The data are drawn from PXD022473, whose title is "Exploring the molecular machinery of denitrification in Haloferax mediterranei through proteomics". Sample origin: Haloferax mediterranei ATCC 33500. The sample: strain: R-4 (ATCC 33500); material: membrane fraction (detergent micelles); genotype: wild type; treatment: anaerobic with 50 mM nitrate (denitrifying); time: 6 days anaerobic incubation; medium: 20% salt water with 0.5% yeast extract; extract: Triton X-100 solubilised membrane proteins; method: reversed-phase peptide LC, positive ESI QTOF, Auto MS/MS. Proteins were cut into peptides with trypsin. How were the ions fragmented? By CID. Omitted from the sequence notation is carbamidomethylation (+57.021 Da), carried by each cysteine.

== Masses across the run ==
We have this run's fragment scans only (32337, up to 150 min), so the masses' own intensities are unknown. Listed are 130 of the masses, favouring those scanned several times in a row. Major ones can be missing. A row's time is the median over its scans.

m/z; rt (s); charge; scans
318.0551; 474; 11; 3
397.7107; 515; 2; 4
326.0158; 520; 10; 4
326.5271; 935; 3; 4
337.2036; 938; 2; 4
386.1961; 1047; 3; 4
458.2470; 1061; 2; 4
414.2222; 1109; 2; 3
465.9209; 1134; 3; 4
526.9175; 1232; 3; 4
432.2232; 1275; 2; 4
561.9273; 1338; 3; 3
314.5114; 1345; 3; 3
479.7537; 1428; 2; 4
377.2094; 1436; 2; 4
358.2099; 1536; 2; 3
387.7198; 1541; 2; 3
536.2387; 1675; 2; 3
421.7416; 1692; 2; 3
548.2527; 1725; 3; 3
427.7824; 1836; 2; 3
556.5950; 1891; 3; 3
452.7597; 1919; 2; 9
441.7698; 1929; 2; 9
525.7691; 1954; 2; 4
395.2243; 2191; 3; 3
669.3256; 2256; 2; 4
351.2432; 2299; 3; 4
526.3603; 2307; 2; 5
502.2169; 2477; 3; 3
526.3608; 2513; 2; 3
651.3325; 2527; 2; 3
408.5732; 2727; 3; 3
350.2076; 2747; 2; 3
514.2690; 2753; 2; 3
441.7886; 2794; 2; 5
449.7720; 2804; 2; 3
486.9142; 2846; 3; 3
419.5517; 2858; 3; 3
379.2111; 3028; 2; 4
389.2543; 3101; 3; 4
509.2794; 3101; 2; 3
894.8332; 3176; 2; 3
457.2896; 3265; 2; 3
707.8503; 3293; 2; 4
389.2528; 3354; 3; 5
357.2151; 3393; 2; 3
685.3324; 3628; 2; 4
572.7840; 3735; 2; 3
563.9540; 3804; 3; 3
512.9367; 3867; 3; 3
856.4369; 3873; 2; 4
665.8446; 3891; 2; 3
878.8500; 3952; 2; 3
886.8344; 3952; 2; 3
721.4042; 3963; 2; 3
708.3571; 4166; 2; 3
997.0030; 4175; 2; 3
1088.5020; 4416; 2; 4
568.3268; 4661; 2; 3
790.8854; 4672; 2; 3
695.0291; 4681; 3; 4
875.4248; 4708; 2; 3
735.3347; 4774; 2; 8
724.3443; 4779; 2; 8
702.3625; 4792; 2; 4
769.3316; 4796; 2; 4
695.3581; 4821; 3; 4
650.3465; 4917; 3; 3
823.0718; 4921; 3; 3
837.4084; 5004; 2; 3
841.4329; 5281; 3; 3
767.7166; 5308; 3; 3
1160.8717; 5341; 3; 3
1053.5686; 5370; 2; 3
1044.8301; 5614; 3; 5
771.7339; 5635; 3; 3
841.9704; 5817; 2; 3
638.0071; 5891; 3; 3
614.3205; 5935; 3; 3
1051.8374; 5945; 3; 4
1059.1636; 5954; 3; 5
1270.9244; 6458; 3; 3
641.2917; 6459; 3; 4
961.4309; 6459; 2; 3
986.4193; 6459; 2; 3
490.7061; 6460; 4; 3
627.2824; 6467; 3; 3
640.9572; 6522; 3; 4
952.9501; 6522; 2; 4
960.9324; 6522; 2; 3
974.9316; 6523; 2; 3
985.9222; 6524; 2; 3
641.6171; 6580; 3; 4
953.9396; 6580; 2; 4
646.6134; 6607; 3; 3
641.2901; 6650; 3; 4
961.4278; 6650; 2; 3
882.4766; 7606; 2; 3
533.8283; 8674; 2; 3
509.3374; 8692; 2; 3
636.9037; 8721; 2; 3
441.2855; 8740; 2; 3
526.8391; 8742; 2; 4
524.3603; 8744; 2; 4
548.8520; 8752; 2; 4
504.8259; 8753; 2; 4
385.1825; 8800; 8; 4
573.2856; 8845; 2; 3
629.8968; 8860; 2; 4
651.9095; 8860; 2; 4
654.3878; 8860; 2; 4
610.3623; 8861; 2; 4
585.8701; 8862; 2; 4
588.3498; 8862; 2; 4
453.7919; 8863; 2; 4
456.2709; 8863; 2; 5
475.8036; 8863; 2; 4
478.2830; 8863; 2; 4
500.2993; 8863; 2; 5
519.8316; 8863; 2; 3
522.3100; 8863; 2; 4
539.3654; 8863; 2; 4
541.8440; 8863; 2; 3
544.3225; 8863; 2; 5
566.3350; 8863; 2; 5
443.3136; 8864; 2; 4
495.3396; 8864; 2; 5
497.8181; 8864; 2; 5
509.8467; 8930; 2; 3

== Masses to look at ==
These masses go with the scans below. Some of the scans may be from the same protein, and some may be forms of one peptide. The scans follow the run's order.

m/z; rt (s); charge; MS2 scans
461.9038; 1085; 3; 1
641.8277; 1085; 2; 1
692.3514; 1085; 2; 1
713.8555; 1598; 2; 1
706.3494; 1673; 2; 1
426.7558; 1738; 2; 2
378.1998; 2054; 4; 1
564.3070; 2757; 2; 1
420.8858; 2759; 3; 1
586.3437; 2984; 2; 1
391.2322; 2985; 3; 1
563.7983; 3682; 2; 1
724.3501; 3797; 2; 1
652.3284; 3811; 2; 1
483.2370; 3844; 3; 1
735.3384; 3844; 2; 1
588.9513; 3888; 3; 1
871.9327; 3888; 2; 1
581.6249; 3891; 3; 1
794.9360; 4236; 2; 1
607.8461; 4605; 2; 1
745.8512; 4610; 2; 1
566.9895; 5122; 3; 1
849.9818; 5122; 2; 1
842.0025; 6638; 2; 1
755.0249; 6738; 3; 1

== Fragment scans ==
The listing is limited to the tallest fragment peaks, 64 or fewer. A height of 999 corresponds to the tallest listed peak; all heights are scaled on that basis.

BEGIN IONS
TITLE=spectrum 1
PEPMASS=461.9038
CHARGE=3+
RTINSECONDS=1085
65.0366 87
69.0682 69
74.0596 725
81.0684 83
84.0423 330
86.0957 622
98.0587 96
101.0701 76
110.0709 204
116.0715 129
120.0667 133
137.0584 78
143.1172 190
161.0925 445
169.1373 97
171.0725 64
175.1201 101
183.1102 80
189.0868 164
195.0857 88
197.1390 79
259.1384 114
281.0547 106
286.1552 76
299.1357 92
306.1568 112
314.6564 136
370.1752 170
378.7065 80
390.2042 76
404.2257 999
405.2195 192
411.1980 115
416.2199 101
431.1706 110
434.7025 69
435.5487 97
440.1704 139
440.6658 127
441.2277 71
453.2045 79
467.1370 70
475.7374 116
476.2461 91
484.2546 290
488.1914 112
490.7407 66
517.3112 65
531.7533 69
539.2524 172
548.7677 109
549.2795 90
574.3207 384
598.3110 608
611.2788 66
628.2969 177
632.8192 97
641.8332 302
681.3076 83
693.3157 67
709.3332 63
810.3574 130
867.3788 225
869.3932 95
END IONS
Marked peaks:
175.1201: y(1) +R
404.2257: y(4) +GAT
517.3112: y(5) +I
574.3207: y(6) +G
484.2546: y(10)^2+
548.7677: y(11)^2+ +E
598.3110: y(12)^2+ +V
641.8332: y(13)^2+ +S
189.0868: b(2) +TS
611.2788: b(6)
370.1752: b(7)^2+ +Q
867.3788: b(9) +AG
490.7407: b(10)^2+ +I
259.1384: y(2)-NH3
378.7065: y(8)-NH3^2+
475.7374: y(10)-NH3^2+
632.8192: y(13)-H2O^2+
74.0596: a(1)
161.0925: a(2)
195.0857: int(HG)
86.0957: imm L/I
101.0701: imm Q
110.0709: imm H
Suggested sequence: TSVEHGQAGIGATR (99%)
Protein: Small ribosomal subunit protein uS19 (rps19, I3R7Q5)

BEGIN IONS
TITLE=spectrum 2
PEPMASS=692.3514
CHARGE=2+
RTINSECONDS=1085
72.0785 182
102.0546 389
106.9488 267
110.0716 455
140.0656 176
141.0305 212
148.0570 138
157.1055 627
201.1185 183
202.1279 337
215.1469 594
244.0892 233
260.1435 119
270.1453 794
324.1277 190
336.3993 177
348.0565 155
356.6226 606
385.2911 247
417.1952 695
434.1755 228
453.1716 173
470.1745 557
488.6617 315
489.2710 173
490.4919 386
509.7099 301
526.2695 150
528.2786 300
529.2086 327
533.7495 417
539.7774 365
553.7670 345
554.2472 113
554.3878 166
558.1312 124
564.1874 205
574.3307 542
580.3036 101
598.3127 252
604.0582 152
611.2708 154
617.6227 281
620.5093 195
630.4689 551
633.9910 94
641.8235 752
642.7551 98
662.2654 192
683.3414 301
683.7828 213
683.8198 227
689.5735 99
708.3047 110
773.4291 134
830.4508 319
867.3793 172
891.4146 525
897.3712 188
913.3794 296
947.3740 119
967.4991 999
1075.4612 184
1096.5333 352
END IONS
Same neutral mass as scan 1, in a different charge state and at about the same time. Shared peaks include scan 1's b(6), b(9), y(6), y(12)^2+ and y(13)^2+.
Marked peaks:
574.3307: y(6)
773.4291: y(8) +QA
830.4508: y(9) +G
967.4991: y(10) +H
1096.5333: y(11) +E
598.3127: y(12)^2+ +V
641.8235: y(13)^2+ +S
417.1952: b(4)
554.2472: b(5) +H
611.2708: b(6) +G
867.3793: b(9) +QAG
157.1055: y(1)-H2O
539.7774: y(11)-H2O^2+
270.1453: b(3)-H2O
683.3414: precursor-H2O^2+
324.1277: int(EHG)
72.0785: imm V
102.0546: imm E
110.0716: imm H
Suggested sequence: TSVEHGQAGIGATR (99%)
Protein: Small ribosomal subunit protein uS19 (rps19, I3R7Q5)

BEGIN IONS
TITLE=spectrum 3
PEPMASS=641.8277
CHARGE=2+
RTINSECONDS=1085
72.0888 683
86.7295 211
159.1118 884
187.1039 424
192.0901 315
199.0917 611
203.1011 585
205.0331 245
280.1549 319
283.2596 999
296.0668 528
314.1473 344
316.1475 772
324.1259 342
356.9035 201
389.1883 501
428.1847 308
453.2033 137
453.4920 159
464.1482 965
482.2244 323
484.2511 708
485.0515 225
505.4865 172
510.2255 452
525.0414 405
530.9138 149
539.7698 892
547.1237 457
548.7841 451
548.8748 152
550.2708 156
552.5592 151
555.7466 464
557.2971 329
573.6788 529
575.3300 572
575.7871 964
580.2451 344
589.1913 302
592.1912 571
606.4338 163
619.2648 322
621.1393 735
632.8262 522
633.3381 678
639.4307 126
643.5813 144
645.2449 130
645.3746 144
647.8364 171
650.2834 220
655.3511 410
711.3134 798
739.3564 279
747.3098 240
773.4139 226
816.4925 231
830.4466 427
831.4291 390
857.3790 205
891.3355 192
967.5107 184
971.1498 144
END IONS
Against scan 2, this peptide measures about 101.05 Da lighter. Recurring here: that scan's y(8), y(9) and y(10). Moved by the same mass: that scan's b(4) to 316.1475 (b(3) here), b(5) to 453.2033 (b(4) here), b(6) to 510.2255 (b(5) here).
Marked peaks:
645.3746: y(7)
773.4139: y(8) +Q
830.4466: y(9) +G
967.5107: y(10) +H
484.2511: y(10)^2+
548.7841: y(11)^2+ +E
187.1039: b(2) +SV
316.1475: b(3) +E
453.2033: b(4) +H
510.2255: b(5) +G
557.2971: y(6)-NH3
539.7698: y(11)-H2O^2+
159.1118: a(2)
632.8262: precursor-H2O^2+
324.1259: int(EHG)
Suggested sequence: SVEHGQAGIGATR (70%)
Protein: Small ribosomal subunit protein uS19 (rps19, I3R7Q5), if the peptide is right

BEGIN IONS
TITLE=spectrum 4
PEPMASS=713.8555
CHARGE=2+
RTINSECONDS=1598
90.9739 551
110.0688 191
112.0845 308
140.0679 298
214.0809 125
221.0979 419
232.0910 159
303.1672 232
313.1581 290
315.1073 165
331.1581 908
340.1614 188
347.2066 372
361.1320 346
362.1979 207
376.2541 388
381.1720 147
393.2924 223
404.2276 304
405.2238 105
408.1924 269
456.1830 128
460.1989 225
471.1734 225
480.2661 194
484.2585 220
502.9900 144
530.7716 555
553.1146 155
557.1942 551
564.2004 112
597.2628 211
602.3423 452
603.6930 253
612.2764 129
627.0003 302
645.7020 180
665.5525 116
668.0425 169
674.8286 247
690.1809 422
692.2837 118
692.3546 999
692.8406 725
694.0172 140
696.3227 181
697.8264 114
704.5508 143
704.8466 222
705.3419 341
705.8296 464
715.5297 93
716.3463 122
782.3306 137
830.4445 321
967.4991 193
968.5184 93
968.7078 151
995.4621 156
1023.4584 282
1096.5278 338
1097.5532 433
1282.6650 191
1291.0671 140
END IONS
Relative to scan 1, the neutral mass is about 43.01 Da heavier. Shared peaks include scan 1's y(4) and y(10)^2+. Moved by the same mass: scan 1's b(2) to 232.0910.
Marked peaks:
347.2066: y(3) +ATR
404.2276: y(4) +G
830.4445: y(9)
967.4991: y(10) +H
484.2585: y(10)^2+
1096.5278: y(11) +E
1282.6650: y(13) +SV
232.0910: b(2) +[+43.0058]-TS
331.1581: b(3) +V
460.1989: b(4) +E
597.2628: b(5) +H
782.3306: b(7) +GQ
214.0809: b(2)-H2O
303.1672: a(3)
704.8466: precursor-H2O^2+
705.3419: precursor-NH3^2+
110.0688: imm H
Suggested sequence: [+43.0058]-TSVEHGQAGIGATR (80%)
Protein: Small ribosomal subunit protein uS19 (rps19, I3R7Q5), if the peptide is right

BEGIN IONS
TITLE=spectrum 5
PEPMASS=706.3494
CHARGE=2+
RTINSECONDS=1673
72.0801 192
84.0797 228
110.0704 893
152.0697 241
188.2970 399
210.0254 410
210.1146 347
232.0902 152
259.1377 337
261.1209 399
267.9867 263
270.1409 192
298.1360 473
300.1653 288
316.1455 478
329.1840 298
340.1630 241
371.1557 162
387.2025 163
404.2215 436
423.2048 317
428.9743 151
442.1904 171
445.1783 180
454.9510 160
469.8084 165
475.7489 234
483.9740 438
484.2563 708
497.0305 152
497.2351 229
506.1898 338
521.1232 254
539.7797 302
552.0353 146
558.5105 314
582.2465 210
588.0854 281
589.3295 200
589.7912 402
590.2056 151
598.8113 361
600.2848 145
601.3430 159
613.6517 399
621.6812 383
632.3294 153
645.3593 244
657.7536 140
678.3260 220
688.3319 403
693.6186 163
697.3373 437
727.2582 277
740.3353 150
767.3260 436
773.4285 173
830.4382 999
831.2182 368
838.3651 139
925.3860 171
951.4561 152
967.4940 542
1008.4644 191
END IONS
Compared with scan 2, this peptide measures about 28.00 Da heavier. The peaks in common include scan 2's y(8), y(9) and y(10). Moved by the same mass: scan 2's b(5) to 582.2465.
Marked peaks:
404.2215: y(4)
645.3593: y(7) +AGI
773.4285: y(8) +Q
830.4382: y(9) +G
967.4940: y(10) +H
484.2563: y(10)^2+
316.1455: b(3) +[+27.9949]-TSV
582.2465: b(5) +EH
767.3260: b(7) +GQ
838.3651: b(8) +A
1008.4644: b(10) +GI
259.1377: y(2)-NH3
329.1840: y(3)-H2O
387.2025: y(4)-NH3
475.7489: y(10)-NH3^2+
539.7797: y(11)-H2O^2+
589.7912: y(12)-NH3^2+
298.1360: b(3)-H2O
697.3373: precursor-H2O^2+
72.0801: imm V
110.0704: imm H
Suggested sequence: [+27.9949]-TSVEHGQAGIGATR (60%) / TS[+27.9949]VEHGQAGIGATR (20%) / T[+27.9949]SVEHGQAGIGATR (10%)
Protein: Small ribosomal subunit protein uS19 (rps19, I3R7Q5)

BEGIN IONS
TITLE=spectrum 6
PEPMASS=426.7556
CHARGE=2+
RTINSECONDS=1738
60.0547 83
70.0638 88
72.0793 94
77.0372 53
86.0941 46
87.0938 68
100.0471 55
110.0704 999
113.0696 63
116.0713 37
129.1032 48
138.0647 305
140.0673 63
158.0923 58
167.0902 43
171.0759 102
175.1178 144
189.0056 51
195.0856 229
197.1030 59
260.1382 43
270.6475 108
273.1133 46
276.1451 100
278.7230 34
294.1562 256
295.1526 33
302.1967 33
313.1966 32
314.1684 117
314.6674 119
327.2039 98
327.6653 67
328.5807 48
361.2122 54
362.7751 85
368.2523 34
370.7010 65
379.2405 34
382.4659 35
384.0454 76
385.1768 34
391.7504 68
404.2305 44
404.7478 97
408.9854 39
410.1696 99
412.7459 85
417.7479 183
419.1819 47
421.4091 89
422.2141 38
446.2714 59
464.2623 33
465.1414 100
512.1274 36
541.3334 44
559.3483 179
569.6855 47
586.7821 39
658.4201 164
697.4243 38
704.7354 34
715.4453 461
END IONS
Marked peaks:
175.1178: y(1) +R
446.2714: y(4) +GLT
559.3483: y(5) +I
658.4201: y(6) +V
715.4453: y(7) +G
195.0856: b(2) +HG
294.1562: b(3) +V
464.2623: b(5) +IG
158.0923: y(1)-NH3
697.4243: y(7)-H2O
276.1451: b(3)-H2O
167.0902: a(2)
417.7479: precursor-H2O^2+
327.2039: int(GVIG)
72.0793: imm V
86.0941: imm L/I
110.0704: imm H
Suggested sequence: HGVIGLTR (99%)
Protein: 3-oxoacyl-ACP reductase (fabG3, I3R4S0)

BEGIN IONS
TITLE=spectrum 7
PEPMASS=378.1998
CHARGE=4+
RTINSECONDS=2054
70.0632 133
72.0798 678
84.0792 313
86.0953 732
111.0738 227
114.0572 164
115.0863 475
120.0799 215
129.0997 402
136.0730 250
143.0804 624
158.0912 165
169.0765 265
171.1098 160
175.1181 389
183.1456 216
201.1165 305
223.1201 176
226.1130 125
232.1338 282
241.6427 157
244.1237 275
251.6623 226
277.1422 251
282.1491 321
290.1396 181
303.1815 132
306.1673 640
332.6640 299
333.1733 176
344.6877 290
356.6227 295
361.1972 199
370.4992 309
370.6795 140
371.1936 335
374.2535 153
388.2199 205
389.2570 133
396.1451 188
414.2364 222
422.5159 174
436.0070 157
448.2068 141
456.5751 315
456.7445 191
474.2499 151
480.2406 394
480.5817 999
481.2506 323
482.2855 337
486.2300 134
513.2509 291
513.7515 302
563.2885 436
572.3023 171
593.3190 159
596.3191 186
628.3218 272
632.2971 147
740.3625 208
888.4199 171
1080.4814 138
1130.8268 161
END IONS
Marked peaks:
175.1181: y(1) +R
482.2855: y(4) +HLG
241.6427: y(4)^2+
306.1673: y(5)^2+ +E
740.3625: y(6) +E
370.6795: y(6)^2+
513.2509: y(9)^2+ +DAV
456.5751: y(12)^3+ +DKV
480.2406: y(13)^3+ +A
143.0804: b(2) +AA
158.0912: y(1)-NH3
593.3190: y(5)-H2O
115.0863: a(2)
72.0798: imm V
84.0792: imm K-NH3
86.0953: imm L/I
513.7515: y(9)^2+ isotope
Suggested sequence: AADKVDAVEEHLGR (90%)
Protein: MTH1187 family thiamine-binding protein (HFX_2598, I3R7R6)

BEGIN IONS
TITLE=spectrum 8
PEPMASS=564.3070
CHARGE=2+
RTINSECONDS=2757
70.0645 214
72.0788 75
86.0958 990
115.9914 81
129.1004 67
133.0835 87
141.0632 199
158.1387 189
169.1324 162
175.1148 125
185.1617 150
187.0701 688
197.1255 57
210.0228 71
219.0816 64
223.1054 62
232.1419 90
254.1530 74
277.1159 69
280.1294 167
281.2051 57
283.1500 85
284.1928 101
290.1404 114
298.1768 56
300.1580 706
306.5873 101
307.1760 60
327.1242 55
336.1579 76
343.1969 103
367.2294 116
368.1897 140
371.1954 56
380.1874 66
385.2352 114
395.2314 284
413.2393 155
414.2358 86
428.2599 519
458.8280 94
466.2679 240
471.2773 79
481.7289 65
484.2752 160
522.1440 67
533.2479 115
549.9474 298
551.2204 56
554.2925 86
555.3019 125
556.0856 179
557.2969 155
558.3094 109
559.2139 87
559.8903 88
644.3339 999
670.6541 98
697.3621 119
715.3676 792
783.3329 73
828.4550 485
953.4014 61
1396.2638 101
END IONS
Marked peaks:
232.1419: y(2) +GR
428.2599: y(4) +PV
557.2969: y(5) +E
644.3339: y(6) +S
715.3676: y(7) +A
828.4550: y(8) +L
471.2773: y(9)^2+ +L
187.0701: b(2) +EG
300.1580: b(3) +L
413.2393: b(4) +L
484.2752: b(5) +A
697.3621: y(7)-H2O
395.2314: b(4)-H2O
466.2679: b(5)-H2O
555.3019: precursor-H2O^2+
70.0645: imm P
72.0788: imm V
86.0958: imm L/I
Suggested sequence: EGLLASEPVGR (99%)
Protein: 3-oxoacyl-ACP reductase (fabG3, I3R4S0)

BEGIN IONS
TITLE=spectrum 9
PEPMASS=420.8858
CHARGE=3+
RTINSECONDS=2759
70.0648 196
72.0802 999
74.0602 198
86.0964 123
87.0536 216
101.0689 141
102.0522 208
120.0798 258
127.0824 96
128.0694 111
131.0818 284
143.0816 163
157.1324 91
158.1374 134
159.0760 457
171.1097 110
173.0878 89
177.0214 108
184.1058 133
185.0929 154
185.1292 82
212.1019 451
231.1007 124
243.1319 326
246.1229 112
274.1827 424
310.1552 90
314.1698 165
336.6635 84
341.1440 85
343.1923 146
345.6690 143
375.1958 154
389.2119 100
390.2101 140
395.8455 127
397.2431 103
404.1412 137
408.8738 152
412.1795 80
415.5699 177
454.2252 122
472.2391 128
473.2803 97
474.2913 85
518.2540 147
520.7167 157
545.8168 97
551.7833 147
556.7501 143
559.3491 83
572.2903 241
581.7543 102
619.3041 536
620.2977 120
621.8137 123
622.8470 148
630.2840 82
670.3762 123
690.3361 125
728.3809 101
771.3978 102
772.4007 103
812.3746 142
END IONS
Marked peaks:
274.1827: y(2) +VR
389.2119: y(3) +D
518.2540: y(4) +E
619.3041: y(5) +T
310.1552: y(5)^2+
690.3361: y(6) +A
345.6690: y(6)^2+
551.7833: y(10)^2+
159.0760: b(2) +SA
343.1923: b(4) +AL
472.2391: b(5) +E
336.6635: y(6)-H2O^2+
771.3978: y(7)-H2O
212.1019: b(3)-H2O
454.2252: b(5)-H2O
131.0818: a(2)
143.0816: int(AA)
157.1324: int(AL-CO)
185.1292: int(AL)
243.1319: int(LE)
314.1698: int(ALE)
72.0802: imm V
74.0602: imm T
86.0964: imm L/I
772.4007: y(7)-H2O isotope
Suggested sequence: SAALEVATEDVR (99%)
Protein: 3-oxoacyl-ACP reductase (fabG3, I3R4S0)

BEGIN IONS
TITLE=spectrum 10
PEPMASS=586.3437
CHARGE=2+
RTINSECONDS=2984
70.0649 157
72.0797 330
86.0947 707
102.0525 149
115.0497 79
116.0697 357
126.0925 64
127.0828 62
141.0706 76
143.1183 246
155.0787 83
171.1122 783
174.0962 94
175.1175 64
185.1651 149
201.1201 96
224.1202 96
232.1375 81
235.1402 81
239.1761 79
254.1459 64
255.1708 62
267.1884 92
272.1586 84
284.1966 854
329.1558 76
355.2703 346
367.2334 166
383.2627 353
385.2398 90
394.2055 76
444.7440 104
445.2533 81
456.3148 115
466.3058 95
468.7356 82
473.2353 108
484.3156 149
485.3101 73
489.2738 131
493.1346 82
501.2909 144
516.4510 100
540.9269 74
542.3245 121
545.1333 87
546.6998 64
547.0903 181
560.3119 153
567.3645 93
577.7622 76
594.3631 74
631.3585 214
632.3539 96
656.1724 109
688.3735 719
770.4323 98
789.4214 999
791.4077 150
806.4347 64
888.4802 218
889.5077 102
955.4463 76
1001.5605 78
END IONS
Marked peaks:
175.1175: y(1) +R
232.1375: y(2) +G
489.2738: y(5) +SGI
560.3119: y(6) +A
631.3585: y(7) +A
688.3735: y(8) +G
789.4214: y(9) +T
888.4802: y(10) +V
444.7440: y(10)^2+
1001.5605: y(11) +L
501.2909: y(11)^2+
171.1122: b(2) +VA
284.1966: b(3) +L
383.2627: b(4) +V
484.3156: b(5) +T
770.4323: b(9)
466.3058: b(5)-H2O
594.3631: b(7)-H2O
143.1183: a(2)
355.2703: a(4)
456.3148: a(5)
201.1201: int(VT)
385.2398: int(ALVT)
72.0797: imm V
86.0947: imm L/I
Suggested sequence: VALVTGAASGIGR (99%)
Protein: 3-oxoacyl-ACP reductase (fabG3, I3R4S0)

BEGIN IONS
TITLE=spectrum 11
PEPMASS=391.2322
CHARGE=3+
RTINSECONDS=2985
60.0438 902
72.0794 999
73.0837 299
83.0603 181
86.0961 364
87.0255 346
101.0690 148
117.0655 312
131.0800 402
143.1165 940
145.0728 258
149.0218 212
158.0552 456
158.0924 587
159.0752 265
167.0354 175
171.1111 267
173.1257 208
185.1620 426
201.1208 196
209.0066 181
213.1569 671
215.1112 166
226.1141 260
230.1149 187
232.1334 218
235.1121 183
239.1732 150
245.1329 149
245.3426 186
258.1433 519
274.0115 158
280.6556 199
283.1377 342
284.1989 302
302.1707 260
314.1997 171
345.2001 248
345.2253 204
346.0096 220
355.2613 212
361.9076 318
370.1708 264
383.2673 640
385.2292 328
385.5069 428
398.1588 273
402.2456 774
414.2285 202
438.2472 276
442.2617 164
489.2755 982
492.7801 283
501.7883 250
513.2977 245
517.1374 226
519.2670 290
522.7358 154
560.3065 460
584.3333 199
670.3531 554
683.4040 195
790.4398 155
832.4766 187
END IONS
Same neutral mass as scan 10, in a different charge state and at about the same time. Recurring here: scan 10's b(2), b(3), b(4), y(5) and y(6).
Marked peaks:
345.2253: y(3) +IGR
402.2456: y(4) +G
489.2755: y(5) +S
560.3065: y(6) +A
280.6556: y(6)^2+
171.1111: b(2) +VA
284.1989: b(3) +L
383.2673: b(4) +V
683.4040: b(8)
158.0924: y(1)-NH3
215.1112: y(2)-NH3
670.3531: y(8)-H2O
492.7801: y(11)-NH3^2+
143.1165: a(2)
385.2292: precursor-H2O^3+
258.1433: int(VTG)
60.0438: imm S
72.0794: imm V
86.0961: imm L/I
Suggested sequence: VALVTGAASGIGR (99%)
Protein: 3-oxoacyl-ACP reductase (fabG3, I3R4S0)

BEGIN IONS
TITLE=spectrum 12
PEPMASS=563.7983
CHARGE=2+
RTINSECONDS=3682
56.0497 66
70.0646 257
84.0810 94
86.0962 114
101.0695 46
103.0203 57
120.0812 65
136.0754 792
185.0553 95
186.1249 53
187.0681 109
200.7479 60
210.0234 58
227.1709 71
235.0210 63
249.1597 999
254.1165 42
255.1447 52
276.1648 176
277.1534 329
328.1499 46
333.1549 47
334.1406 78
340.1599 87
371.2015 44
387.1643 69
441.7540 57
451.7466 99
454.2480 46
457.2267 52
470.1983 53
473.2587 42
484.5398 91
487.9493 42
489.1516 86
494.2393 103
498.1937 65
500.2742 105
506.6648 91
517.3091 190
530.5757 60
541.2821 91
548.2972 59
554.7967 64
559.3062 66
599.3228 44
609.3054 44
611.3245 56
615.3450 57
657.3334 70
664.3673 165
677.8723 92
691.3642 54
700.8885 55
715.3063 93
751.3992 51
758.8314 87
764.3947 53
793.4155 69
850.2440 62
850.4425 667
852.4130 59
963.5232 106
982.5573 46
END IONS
Marked peaks:
276.1648: y(2) +TR
517.3091: y(4) +QL
664.3673: y(5) +F
793.4155: y(6) +E
850.4425: y(7) +G
963.5232: y(8) +L
277.1534: b(2) +YL
500.2742: y(4)-NH3
473.2587: y(8)-H2O^2+
249.1597: a(2)
554.7967: precursor-H2O^2+
334.1406: int(GEF)
86.0962: imm L/I
101.0695: imm Q
120.0812: imm F
136.0754: imm Y
Suggested sequence: YLGEFQLTR (99%)
Protein: Small ribosomal subunit protein uS19 (rps19, I3R7Q5)

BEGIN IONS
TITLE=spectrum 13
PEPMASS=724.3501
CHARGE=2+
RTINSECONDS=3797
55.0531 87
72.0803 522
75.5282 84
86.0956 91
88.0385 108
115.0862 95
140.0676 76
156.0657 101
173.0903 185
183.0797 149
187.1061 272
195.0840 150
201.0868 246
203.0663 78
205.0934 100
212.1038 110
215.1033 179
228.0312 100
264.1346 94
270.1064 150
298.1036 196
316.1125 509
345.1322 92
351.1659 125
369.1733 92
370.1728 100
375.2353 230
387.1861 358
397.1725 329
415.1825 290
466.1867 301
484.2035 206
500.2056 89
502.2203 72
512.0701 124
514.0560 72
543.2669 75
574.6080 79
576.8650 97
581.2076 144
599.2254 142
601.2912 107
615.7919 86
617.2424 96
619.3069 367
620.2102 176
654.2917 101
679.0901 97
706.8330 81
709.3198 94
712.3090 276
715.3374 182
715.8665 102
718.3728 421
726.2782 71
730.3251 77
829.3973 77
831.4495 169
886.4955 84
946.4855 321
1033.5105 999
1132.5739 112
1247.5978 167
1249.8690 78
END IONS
Marked peaks:
375.2353: y(3) +TVR
619.3069: y(5) +DE
718.3728: y(6) +V
831.4495: y(7) +L
946.4855: y(8) +D
1033.5105: y(9) +S
1132.5739: y(10) +V
1247.5978: y(11) +D
201.0868: b(2) +EA
316.1125: b(3) +D
415.1825: b(4) +V
502.2203: b(5) +S
617.2424: b(6) +D
730.3251: b(7) +L
829.3973: b(8) +V
601.2912: y(5)-H2O
615.7919: y(11)-NH3^2+
183.0797: b(2)-H2O
298.1036: b(3)-H2O
397.1725: b(4)-H2O
484.2035: b(5)-H2O
599.2254: b(6)-H2O
712.3090: b(7)-H2O
173.0903: a(2)
387.1861: a(4)
715.3374: precursor-H2O^2+
187.1061: int(VS)
203.0663: int(SD)
215.1033: int(DV)
72.0803: imm V
86.0956: imm L/I
88.0385: imm D
Suggested sequence: EADVSDLVDETVR (99%)
Protein: 3-oxoacyl-ACP reductase (fabG3, I3R4S0)

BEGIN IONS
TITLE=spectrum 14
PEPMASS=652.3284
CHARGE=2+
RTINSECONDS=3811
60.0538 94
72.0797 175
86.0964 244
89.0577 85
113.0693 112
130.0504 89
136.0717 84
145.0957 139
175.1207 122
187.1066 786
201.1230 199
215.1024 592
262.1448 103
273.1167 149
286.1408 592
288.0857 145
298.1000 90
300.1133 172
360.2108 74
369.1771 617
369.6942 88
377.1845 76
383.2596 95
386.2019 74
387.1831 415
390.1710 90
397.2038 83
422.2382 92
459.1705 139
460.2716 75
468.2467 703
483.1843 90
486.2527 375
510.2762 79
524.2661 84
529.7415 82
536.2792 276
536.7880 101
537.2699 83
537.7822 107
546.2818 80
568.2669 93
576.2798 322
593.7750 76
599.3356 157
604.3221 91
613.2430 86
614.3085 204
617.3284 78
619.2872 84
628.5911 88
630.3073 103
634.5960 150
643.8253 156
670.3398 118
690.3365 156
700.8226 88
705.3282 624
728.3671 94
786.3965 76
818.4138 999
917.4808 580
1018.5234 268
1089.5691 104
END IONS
Marked peaks: no ion series assigned
Suggested sequence: no reliable match

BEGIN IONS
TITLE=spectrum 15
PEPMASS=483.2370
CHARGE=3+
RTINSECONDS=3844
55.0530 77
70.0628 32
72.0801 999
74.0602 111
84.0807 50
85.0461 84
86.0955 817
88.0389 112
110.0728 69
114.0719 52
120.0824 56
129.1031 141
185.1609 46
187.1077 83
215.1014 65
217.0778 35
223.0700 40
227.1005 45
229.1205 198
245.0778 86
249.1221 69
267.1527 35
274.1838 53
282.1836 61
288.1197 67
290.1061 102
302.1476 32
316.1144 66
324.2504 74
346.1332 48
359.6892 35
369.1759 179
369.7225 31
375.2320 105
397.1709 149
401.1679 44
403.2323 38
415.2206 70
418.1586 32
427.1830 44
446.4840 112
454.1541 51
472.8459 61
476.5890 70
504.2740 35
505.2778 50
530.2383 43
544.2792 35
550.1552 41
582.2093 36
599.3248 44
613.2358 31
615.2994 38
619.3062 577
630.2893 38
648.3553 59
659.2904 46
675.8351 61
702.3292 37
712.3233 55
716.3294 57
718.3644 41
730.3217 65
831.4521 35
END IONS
The same neutral mass as scan 13, at another charge. Recurring here: scan 13's b(3), b(7), y(3), y(5), y(6) and y(7).
Marked peaks:
274.1838: y(2) +VR
375.2320: y(3) +T
504.2740: y(4) +E
619.3062: y(5) +D
718.3644: y(6) +V
359.6892: y(6)^2+
831.4521: y(7) +L
316.1144: b(3) +EAD
730.3217: b(7)
615.2994: y(11)-H2O^2+
397.1709: b(4)-H2O
712.3233: b(7)-H2O
288.1197: a(3)
702.3292: a(7)
187.1077: int(VS)
215.1014: int(DV)
245.0778: int(DE)
72.0801: imm V
74.0602: imm T
86.0955: imm L/I
88.0389: imm D
Suggested sequence: EADVSDLVDETVR (99%)
Protein: 3-oxoacyl-ACP reductase (fabG3, I3R4S0)

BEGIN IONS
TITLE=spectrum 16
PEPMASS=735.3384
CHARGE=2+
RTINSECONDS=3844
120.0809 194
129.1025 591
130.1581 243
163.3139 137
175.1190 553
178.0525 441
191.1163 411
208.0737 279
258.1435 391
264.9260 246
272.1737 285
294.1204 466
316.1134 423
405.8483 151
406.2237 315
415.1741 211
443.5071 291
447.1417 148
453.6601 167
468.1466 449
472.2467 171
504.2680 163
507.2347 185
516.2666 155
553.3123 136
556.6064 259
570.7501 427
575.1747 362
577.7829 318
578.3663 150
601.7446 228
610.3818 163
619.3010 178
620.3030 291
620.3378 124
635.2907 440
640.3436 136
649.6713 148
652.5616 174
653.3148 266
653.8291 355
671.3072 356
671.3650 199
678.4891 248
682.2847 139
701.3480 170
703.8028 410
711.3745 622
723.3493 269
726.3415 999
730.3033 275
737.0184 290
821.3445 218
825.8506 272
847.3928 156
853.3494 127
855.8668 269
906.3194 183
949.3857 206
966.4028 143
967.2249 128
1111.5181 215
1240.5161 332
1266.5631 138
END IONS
Against scan 15, this peptide measures about 21.97 Da heavier. Recurring here: scan 15's b(3), y(4) and y(5).
Marked peaks:
175.1190: y(1) +R
504.2680: y(4) +ETV
619.3010: y(5) +D
577.7829: y(10)^2+
635.2907: y(11)^2+ +D
316.1134: b(3) +EAD
415.1741: b(4) +V
966.4028: b(9)
701.3480: y(6)-NH3
726.3415: precursor-H2O^2+
Suggested sequence: EADVSDLVDETVR + a sodium ion in place of a proton (+21.982 Da) (site open) (90%)
Protein: 3-oxoacyl-ACP reductase (fabG3, I3R4S0)

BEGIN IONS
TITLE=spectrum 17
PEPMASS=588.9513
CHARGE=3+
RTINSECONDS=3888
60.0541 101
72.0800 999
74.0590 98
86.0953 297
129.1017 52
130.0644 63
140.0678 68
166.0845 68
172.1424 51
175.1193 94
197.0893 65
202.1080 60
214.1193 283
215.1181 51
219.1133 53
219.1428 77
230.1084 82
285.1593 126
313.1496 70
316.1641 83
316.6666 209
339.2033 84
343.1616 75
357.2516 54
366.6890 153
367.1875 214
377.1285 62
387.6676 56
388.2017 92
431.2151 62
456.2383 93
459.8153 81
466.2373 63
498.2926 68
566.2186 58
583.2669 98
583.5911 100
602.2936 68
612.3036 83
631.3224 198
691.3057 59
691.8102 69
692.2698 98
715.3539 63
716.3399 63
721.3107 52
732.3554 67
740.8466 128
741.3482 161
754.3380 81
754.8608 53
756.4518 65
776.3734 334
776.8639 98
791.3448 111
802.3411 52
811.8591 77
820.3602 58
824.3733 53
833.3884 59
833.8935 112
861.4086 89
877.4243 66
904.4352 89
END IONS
Marked peaks: no ion series assigned
Suggested sequence: unassigned

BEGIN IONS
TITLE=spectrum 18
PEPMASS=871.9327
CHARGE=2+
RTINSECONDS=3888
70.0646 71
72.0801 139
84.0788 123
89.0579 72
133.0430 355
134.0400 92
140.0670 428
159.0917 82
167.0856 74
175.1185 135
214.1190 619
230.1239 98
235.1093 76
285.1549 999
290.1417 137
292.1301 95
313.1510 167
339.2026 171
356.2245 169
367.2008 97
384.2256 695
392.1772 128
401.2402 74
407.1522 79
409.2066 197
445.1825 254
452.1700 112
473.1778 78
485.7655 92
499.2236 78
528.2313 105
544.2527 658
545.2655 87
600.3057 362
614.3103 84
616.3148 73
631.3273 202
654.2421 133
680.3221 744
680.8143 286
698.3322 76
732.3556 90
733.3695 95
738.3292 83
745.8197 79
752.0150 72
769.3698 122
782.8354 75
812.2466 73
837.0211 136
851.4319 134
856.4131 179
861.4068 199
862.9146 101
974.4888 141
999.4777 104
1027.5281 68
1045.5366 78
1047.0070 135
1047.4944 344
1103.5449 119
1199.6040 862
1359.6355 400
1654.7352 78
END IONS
Marked peaks:
175.1185: y(1) +R
290.1417: y(2) +D
631.3273: y(5) +PMI
861.4068: y(7) +ET
974.4888: y(8) +I
1045.5366: y(9) +A
1199.6040: y(11) +PG
600.3057: y(11)^2+
1359.6355: y(12) +C
680.3221: y(12)^2+
214.1190: b(2) +VN
285.1549: b(3) +A
384.2256: b(4) +V
544.2527: b(5) +C
698.3322: b(7) +PG
769.3698: b(8) +A
1027.5281: y(9)-H2O
367.2008: b(4)-NH3
862.9146: precursor-H2O^2+
339.2026: int(PGAI)
445.1825: int(NAVC)
70.0646: imm P
72.0801: imm V
133.0430: imm C(cam)
Suggested sequence: VNAVCPGAIETPMIDR (99%)
Protein: 3-oxoacyl-ACP reductase (fabG3, I3R4S0)

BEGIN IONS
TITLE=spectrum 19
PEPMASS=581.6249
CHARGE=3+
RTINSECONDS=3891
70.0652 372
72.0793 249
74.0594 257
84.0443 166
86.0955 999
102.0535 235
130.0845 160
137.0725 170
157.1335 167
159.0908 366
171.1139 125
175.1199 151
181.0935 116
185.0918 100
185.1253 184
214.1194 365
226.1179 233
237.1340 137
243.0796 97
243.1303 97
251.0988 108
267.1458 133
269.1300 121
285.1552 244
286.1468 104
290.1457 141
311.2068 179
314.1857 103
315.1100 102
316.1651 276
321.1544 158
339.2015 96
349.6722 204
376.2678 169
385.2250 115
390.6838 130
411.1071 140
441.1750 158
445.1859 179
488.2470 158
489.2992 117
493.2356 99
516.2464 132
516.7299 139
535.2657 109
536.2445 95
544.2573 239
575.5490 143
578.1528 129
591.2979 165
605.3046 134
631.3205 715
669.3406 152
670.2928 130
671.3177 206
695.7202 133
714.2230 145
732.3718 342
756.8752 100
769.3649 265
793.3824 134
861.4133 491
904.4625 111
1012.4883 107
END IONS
Same neutral mass as scan 18, in a different charge state and at about the same time. The peaks in common include scan 18's b(2), b(3), b(5), b(8), y(1), y(2), y(5) and y(7).
Marked peaks:
175.1199: y(1) +R
290.1457: y(2) +D
631.3205: y(5) +PMI
316.1651: y(5)^2+
732.3718: y(6) +T
861.4133: y(7) +E
214.1194: b(2) +VN
285.1552: b(3) +A
544.2573: b(5) +VC
769.3649: b(8) +PGA
591.2979: y(11)-H2O^2+
671.3177: y(12)-H2O^2+
267.1458: b(3)-H2O
171.1139: int(AV)
226.1179: int(PGA)
315.1100: int(CPG)
339.2015: int(PGAI)
445.1859: int(NAVC)
70.0652: imm P
72.0793: imm V
74.0594: imm T
84.0443: imm E-H2O
86.0955: imm L/I
102.0535: imm E
Suggested sequence: VNAVCPGAIETPMIDR (99%)
Protein: 3-oxoacyl-ACP reductase (fabG3, I3R4S0)

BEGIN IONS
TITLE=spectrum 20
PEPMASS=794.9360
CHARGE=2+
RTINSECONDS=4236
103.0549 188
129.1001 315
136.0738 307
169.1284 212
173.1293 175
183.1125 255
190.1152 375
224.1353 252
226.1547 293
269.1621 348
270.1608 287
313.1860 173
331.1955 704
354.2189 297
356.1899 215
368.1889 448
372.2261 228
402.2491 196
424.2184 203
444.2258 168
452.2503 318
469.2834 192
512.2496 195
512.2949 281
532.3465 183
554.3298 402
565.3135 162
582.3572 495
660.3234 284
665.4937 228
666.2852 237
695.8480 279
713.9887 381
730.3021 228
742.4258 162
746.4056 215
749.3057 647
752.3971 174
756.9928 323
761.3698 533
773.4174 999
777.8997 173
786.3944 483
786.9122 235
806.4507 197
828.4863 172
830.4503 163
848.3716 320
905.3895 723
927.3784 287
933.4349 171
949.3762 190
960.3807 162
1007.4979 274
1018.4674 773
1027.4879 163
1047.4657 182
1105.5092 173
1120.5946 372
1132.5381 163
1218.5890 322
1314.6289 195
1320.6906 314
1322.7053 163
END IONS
Marked peaks: no ion series assigned
Suggested sequence: no confident match

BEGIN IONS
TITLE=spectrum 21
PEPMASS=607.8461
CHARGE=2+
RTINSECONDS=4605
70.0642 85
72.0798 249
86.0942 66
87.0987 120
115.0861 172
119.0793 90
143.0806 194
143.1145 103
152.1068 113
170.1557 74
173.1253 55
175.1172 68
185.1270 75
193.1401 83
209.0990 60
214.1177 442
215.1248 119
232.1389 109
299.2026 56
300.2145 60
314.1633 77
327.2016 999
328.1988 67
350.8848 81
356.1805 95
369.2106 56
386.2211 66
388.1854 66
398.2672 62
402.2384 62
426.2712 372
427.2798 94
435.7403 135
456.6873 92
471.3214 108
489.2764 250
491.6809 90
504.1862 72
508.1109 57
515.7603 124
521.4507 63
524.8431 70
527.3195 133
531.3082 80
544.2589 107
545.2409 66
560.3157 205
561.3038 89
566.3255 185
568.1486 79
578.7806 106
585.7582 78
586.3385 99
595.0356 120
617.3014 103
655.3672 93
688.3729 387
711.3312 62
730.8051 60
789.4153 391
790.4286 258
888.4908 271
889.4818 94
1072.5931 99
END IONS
Compared with scan 11, this peptide measures about 43.00 Da heavier. Recurring here: scan 11's y(4), y(5) and y(6). Moved by the same mass: that scan's b(2) to 214.1177, b(3) to 327.2016, b(4) to 426.2712.
Marked peaks:
175.1172: y(1) +R
232.1389: y(2) +G
402.2384: y(4) +GI
489.2764: y(5) +S
560.3157: y(6) +A
688.3729: y(8) +GA
789.4153: y(9) +T
888.4908: y(10) +V
1072.5931: y(12) +AL
143.0806: b(1) +[+43.0058]-V
214.1177: b(2) +A
327.2016: b(3) +L
426.2712: b(4) +V
527.3195: b(5) +T
655.3672: b(7) +GA
328.1988: y(3)-NH3
435.7403: y(10)-H2O^2+
566.3255: b(6)-H2O
115.0861: a(1)
299.2026: a(3)
185.1270: int(AL)
72.0798: imm V
86.0942: imm L/I
Suggested sequence: [+43.0058]-VALVTGAASGIGR (90%)
Protein: 3-oxoacyl-ACP reductase (fabG3, I3R4S0)

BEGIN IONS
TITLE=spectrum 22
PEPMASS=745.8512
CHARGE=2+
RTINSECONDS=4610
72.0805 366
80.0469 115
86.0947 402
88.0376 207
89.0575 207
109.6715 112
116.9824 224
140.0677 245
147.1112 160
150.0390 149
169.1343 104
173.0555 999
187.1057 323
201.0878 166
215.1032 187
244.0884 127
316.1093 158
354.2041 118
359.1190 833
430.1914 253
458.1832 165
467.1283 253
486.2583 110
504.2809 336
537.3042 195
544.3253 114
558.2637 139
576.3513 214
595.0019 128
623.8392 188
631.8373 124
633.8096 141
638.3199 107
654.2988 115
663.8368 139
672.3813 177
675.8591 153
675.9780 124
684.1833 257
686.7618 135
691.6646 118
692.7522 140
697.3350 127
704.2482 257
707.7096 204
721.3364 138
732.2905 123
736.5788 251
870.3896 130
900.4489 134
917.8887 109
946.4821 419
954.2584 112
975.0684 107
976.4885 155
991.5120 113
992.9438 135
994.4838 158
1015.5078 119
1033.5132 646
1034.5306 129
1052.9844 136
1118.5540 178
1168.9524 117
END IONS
Compared with scan 13, the neutral mass is about 43.00 Da heavier. Recurring here: scan 13's y(8) and y(9). Shifted by that mass: scan 13's b(3) to 359.1190, b(4) to 458.1832.
Marked peaks:
504.2809: y(4)
946.4821: y(8)
1033.5132: y(9) +S
173.0555: b(1) +[+43.0058]-E
359.1190: b(3) +AD
458.1832: b(4) +V
1015.5078: y(9)-H2O
430.1914: a(4)
72.0805: imm V
86.0947: imm L/I
88.0376: imm D
Suggested sequence: [+43.0058]-EADVSDLVDETVR (90%)
Protein: 3-oxoacyl-ACP reductase (fabG3, I3R4S0)

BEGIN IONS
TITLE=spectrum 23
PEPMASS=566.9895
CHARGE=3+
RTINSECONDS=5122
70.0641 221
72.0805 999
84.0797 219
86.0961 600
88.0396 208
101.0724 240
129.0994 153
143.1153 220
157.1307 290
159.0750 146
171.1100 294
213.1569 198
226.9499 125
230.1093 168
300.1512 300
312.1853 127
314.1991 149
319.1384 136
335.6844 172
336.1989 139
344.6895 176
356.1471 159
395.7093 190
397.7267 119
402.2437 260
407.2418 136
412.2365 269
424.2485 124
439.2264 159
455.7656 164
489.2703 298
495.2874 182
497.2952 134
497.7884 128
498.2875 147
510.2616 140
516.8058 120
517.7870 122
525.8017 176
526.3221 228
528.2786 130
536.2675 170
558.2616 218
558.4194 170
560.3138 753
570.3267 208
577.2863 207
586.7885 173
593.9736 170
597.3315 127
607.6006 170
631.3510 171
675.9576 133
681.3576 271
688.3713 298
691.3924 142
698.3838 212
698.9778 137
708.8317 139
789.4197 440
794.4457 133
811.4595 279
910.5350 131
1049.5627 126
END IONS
Compared with scan 21, the neutral mass is about 484.27 Da heavier. Shared peaks include that scan's y(4), y(5), y(6), y(8) and y(9). Shifted by that mass: scan 21's b(2) to 698.3838 (b(7) here), b(3) to 811.4595 (b(8) here), b(4) to 910.5350 (b(9) here).
Marked peaks:
402.2437: y(4)
489.2703: y(5) +S
560.3138: y(6) +A
631.3510: y(7) +A
688.3713: y(8) +G
344.6895: y(8)^2+
789.4197: y(9) +T
171.1100: b(2) +GI
300.1512: b(3) +E
528.2786: b(5) +GK[+43.0058]
698.3838: b(7) +VA
811.4595: b(8) +L
910.5350: b(9) +V
455.7656: b(9)^2+
570.3267: b(12)^2+ +TGA
335.6844: y(8)-H2O^2+
691.3924: y(15)-H2O^2+
510.2616: b(5)-H2O
681.3576: b(7)-NH3
794.4457: b(8)-NH3
397.7267: b(8)-NH3^2+
497.2952: b(10)-H2O^2+
497.7884: b(10)-NH3^2+
525.8017: b(11)-H2O^2+
597.3315: b(13)-NH3^2+
143.1153: a(2)
159.0750: int(TG)
213.1569: int(LV)
72.0805: imm V
86.0961: imm L/I
498.2875: b(10)-NH3^2+ isotope
Suggested sequence: GIEGK[+43.0058]VALVTGAASGIGR (85%)
Protein: 3-oxoacyl-ACP reductase (fabG3, I3R4S0)

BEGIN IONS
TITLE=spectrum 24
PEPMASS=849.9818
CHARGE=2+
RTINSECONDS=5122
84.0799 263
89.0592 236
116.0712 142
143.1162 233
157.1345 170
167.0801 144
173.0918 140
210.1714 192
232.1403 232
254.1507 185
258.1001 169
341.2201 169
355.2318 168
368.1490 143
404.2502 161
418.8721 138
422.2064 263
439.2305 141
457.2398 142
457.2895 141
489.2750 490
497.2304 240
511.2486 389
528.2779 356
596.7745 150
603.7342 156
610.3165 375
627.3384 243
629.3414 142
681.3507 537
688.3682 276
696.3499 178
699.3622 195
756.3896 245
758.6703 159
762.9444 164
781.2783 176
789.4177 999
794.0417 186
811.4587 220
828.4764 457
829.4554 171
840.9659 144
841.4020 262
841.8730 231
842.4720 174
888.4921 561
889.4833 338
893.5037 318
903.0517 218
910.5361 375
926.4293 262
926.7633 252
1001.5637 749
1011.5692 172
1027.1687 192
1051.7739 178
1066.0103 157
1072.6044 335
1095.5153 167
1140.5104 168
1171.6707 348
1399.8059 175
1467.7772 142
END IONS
The same neutral mass as scan 23, in a different charge state and at about the same time. Shared peaks include scan 23's b(5), b(8), b(9), y(5), y(8) and y(9).
Marked peaks:
232.1403: y(2) +GR
489.2750: y(5) +SGI
688.3682: y(8) +GAA
789.4177: y(9) +T
888.4921: y(10) +V
1001.5637: y(11) +L
1072.6044: y(12) +A
1171.6707: y(13) +V
1399.8059: y(15) +GK[+43.0058]
528.2779: b(5)
627.3384: b(6) +V
811.4587: b(8) +AL
910.5361: b(9) +V
1011.5692: b(10) +T
511.2486: b(5)-NH3
610.3165: b(6)-NH3
681.3507: b(7)-NH3
893.5037: b(9)-NH3
143.1162: a(2)
840.9659: precursor-H2O^2+
457.2398: int(EGK[+43.0058]V)
Suggested sequence: GIEGK[+43.0058]VALVTGAASGIGR (85%)
Protein: 3-oxoacyl-ACP reductase (fabG3, I3R4S0)

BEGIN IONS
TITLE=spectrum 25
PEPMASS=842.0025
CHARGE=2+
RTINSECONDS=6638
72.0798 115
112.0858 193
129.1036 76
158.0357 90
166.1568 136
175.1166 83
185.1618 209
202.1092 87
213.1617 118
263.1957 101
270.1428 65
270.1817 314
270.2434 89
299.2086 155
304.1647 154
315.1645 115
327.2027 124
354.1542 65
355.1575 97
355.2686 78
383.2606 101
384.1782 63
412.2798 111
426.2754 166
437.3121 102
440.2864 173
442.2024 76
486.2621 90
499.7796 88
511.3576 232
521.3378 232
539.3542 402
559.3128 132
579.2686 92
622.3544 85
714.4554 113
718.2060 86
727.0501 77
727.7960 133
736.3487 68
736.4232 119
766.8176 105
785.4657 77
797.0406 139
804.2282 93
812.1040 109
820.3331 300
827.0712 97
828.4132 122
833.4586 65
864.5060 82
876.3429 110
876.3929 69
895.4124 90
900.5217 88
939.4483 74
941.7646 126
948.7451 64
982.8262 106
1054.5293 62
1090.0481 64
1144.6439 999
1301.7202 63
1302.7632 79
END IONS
Marked peaks:
175.1166: y(1) +R
900.5217: y(9)
1144.6439: y(11) +PF
622.3544: y(12)^2+ +V
785.4657: y(16)^2+
213.1617: b(2) +IV
270.1817: b(3) +G
383.2606: b(4) +L
440.2864: b(5) +G
539.3542: b(6) +V
521.3378: b(6)-H2O
185.1618: a(2)
355.2686: a(4)
511.3576: a(6)
327.2027: int(VGLG)
72.0798: imm V
112.0858: imm R-NH3
Suggested sequence: IVGLGVPFAGLNLIGSR (99%)
Protein: Multidrug-efflux transporter (norM, I3R2Z4)

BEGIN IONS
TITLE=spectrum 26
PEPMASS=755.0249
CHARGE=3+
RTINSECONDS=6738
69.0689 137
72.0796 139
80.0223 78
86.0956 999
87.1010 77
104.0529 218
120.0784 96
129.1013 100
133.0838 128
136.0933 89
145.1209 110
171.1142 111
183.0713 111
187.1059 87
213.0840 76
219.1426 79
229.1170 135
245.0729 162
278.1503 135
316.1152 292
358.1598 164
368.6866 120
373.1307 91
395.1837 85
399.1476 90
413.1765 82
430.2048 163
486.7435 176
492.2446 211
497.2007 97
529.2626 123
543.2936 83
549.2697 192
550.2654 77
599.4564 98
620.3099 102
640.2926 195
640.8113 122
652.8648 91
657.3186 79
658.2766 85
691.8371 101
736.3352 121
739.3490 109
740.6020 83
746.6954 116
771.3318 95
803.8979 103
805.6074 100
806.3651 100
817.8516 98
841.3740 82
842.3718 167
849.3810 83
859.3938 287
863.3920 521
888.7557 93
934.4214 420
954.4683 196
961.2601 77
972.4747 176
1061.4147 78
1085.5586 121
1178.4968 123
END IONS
Marked peaks:
278.1503: y(2) +MK
492.2446: y(4) +DV
549.2697: y(5) +G
620.3099: y(6) +A
806.3651: y(8) +AD
863.3920: y(9) +G
934.4214: y(10) +A
1178.4968: y(12) +DE
657.3186: b(6)
859.3938: b(8) +MA
972.4747: b(9) +I
1085.5586: b(10) +L
129.1013: y(1)-H2O
640.2926: b(6)-NH3
771.3318: b(7)-NH3
841.3740: b(8)-H2O
842.3718: b(8)-NH3
954.4683: b(9)-H2O
229.1170: int(LD)
358.1598: int(LDE)
373.1307: int(DEAG)
72.0796: imm V
86.0956: imm L/I
104.0529: imm M
Suggested sequence: QSLDNVMAILDEAGADAGDVMK (99%)
Protein: Endoribonuclease L-PSP (tdcF, I3R1Q1)

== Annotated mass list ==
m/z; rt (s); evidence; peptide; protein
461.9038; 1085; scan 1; TSVEHGQAGIGATR; rps19
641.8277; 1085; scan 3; SVEHGQAGIGATR (uncertain); rps19, if the peptide is right
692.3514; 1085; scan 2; TSVEHGQAGIGATR; rps19
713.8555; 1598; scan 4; [+43.0058]-TSVEHGQAGIGATR (uncertain); rps19, if the peptide is right
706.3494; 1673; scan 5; [+27.9949]-TSVEHGQAGIGATR (site uncertain); rps19
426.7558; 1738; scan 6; HGVIGLTR; fabG3
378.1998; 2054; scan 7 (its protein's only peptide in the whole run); AADKVDAVEEHLGR; MTH1187 family thiamine-binding protein (I3R7R6) (rests on one peptide)
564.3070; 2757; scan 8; EGLLASEPVGR; fabG3
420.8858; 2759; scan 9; SAALEVATEDVR; fabG3
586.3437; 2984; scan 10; VALVTGAASGIGR; fabG3
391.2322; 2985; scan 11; VALVTGAASGIGR; fabG3
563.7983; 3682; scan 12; YLGEFQLTR; rps19
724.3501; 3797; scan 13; EADVSDLVDETVR; fabG3
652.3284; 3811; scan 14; unknown; -
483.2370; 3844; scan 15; EADVSDLVDETVR; fabG3
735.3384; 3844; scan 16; EADVSDLVDETVR and a sodium ion in place of a proton (+21.982 Da), position not fixed by the fragments; fabG3
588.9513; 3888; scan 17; unknown; -
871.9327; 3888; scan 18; VNAVCPGAIETPMIDR; fabG3
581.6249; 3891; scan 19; VNAVCPGAIETPMIDR; fabG3
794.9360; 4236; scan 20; unknown; -
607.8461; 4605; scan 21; [+43.0058]-VALVTGAASGIGR; fabG3
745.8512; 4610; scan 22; [+43.0058]-EADVSDLVDETVR; fabG3
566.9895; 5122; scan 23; GIEGK[+43.0058]VALVTGAASGIGR; fabG3
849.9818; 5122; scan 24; GIEGK[+43.0058]VALVTGAASGIGR; fabG3
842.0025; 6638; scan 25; IVGLGVPFAGLNLIGSR; norM
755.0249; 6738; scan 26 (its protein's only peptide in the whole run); QSLDNVMAILDEAGADAGDVMK; tdcF (rests on one peptide)

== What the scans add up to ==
- Scans 1, 2, 5 and 12: 2 peptides of Small ribosomal subunit protein uS19 (rps19, I3R7Q5). These scans cover residues 110-132 of its 140 residues. Scans 3 and 4 may belong here too.
- Scans 6, 8, 9, 10, 11, 13, 15, 16, 18, 19, 21, 22, 23 and 24: 7 peptides of 3-oxoacyl-ACP reductase (fabG3, I3R4S0). These scans cover residues 3-20, 67-79, 161-196 and 206-216 of its 252 residues.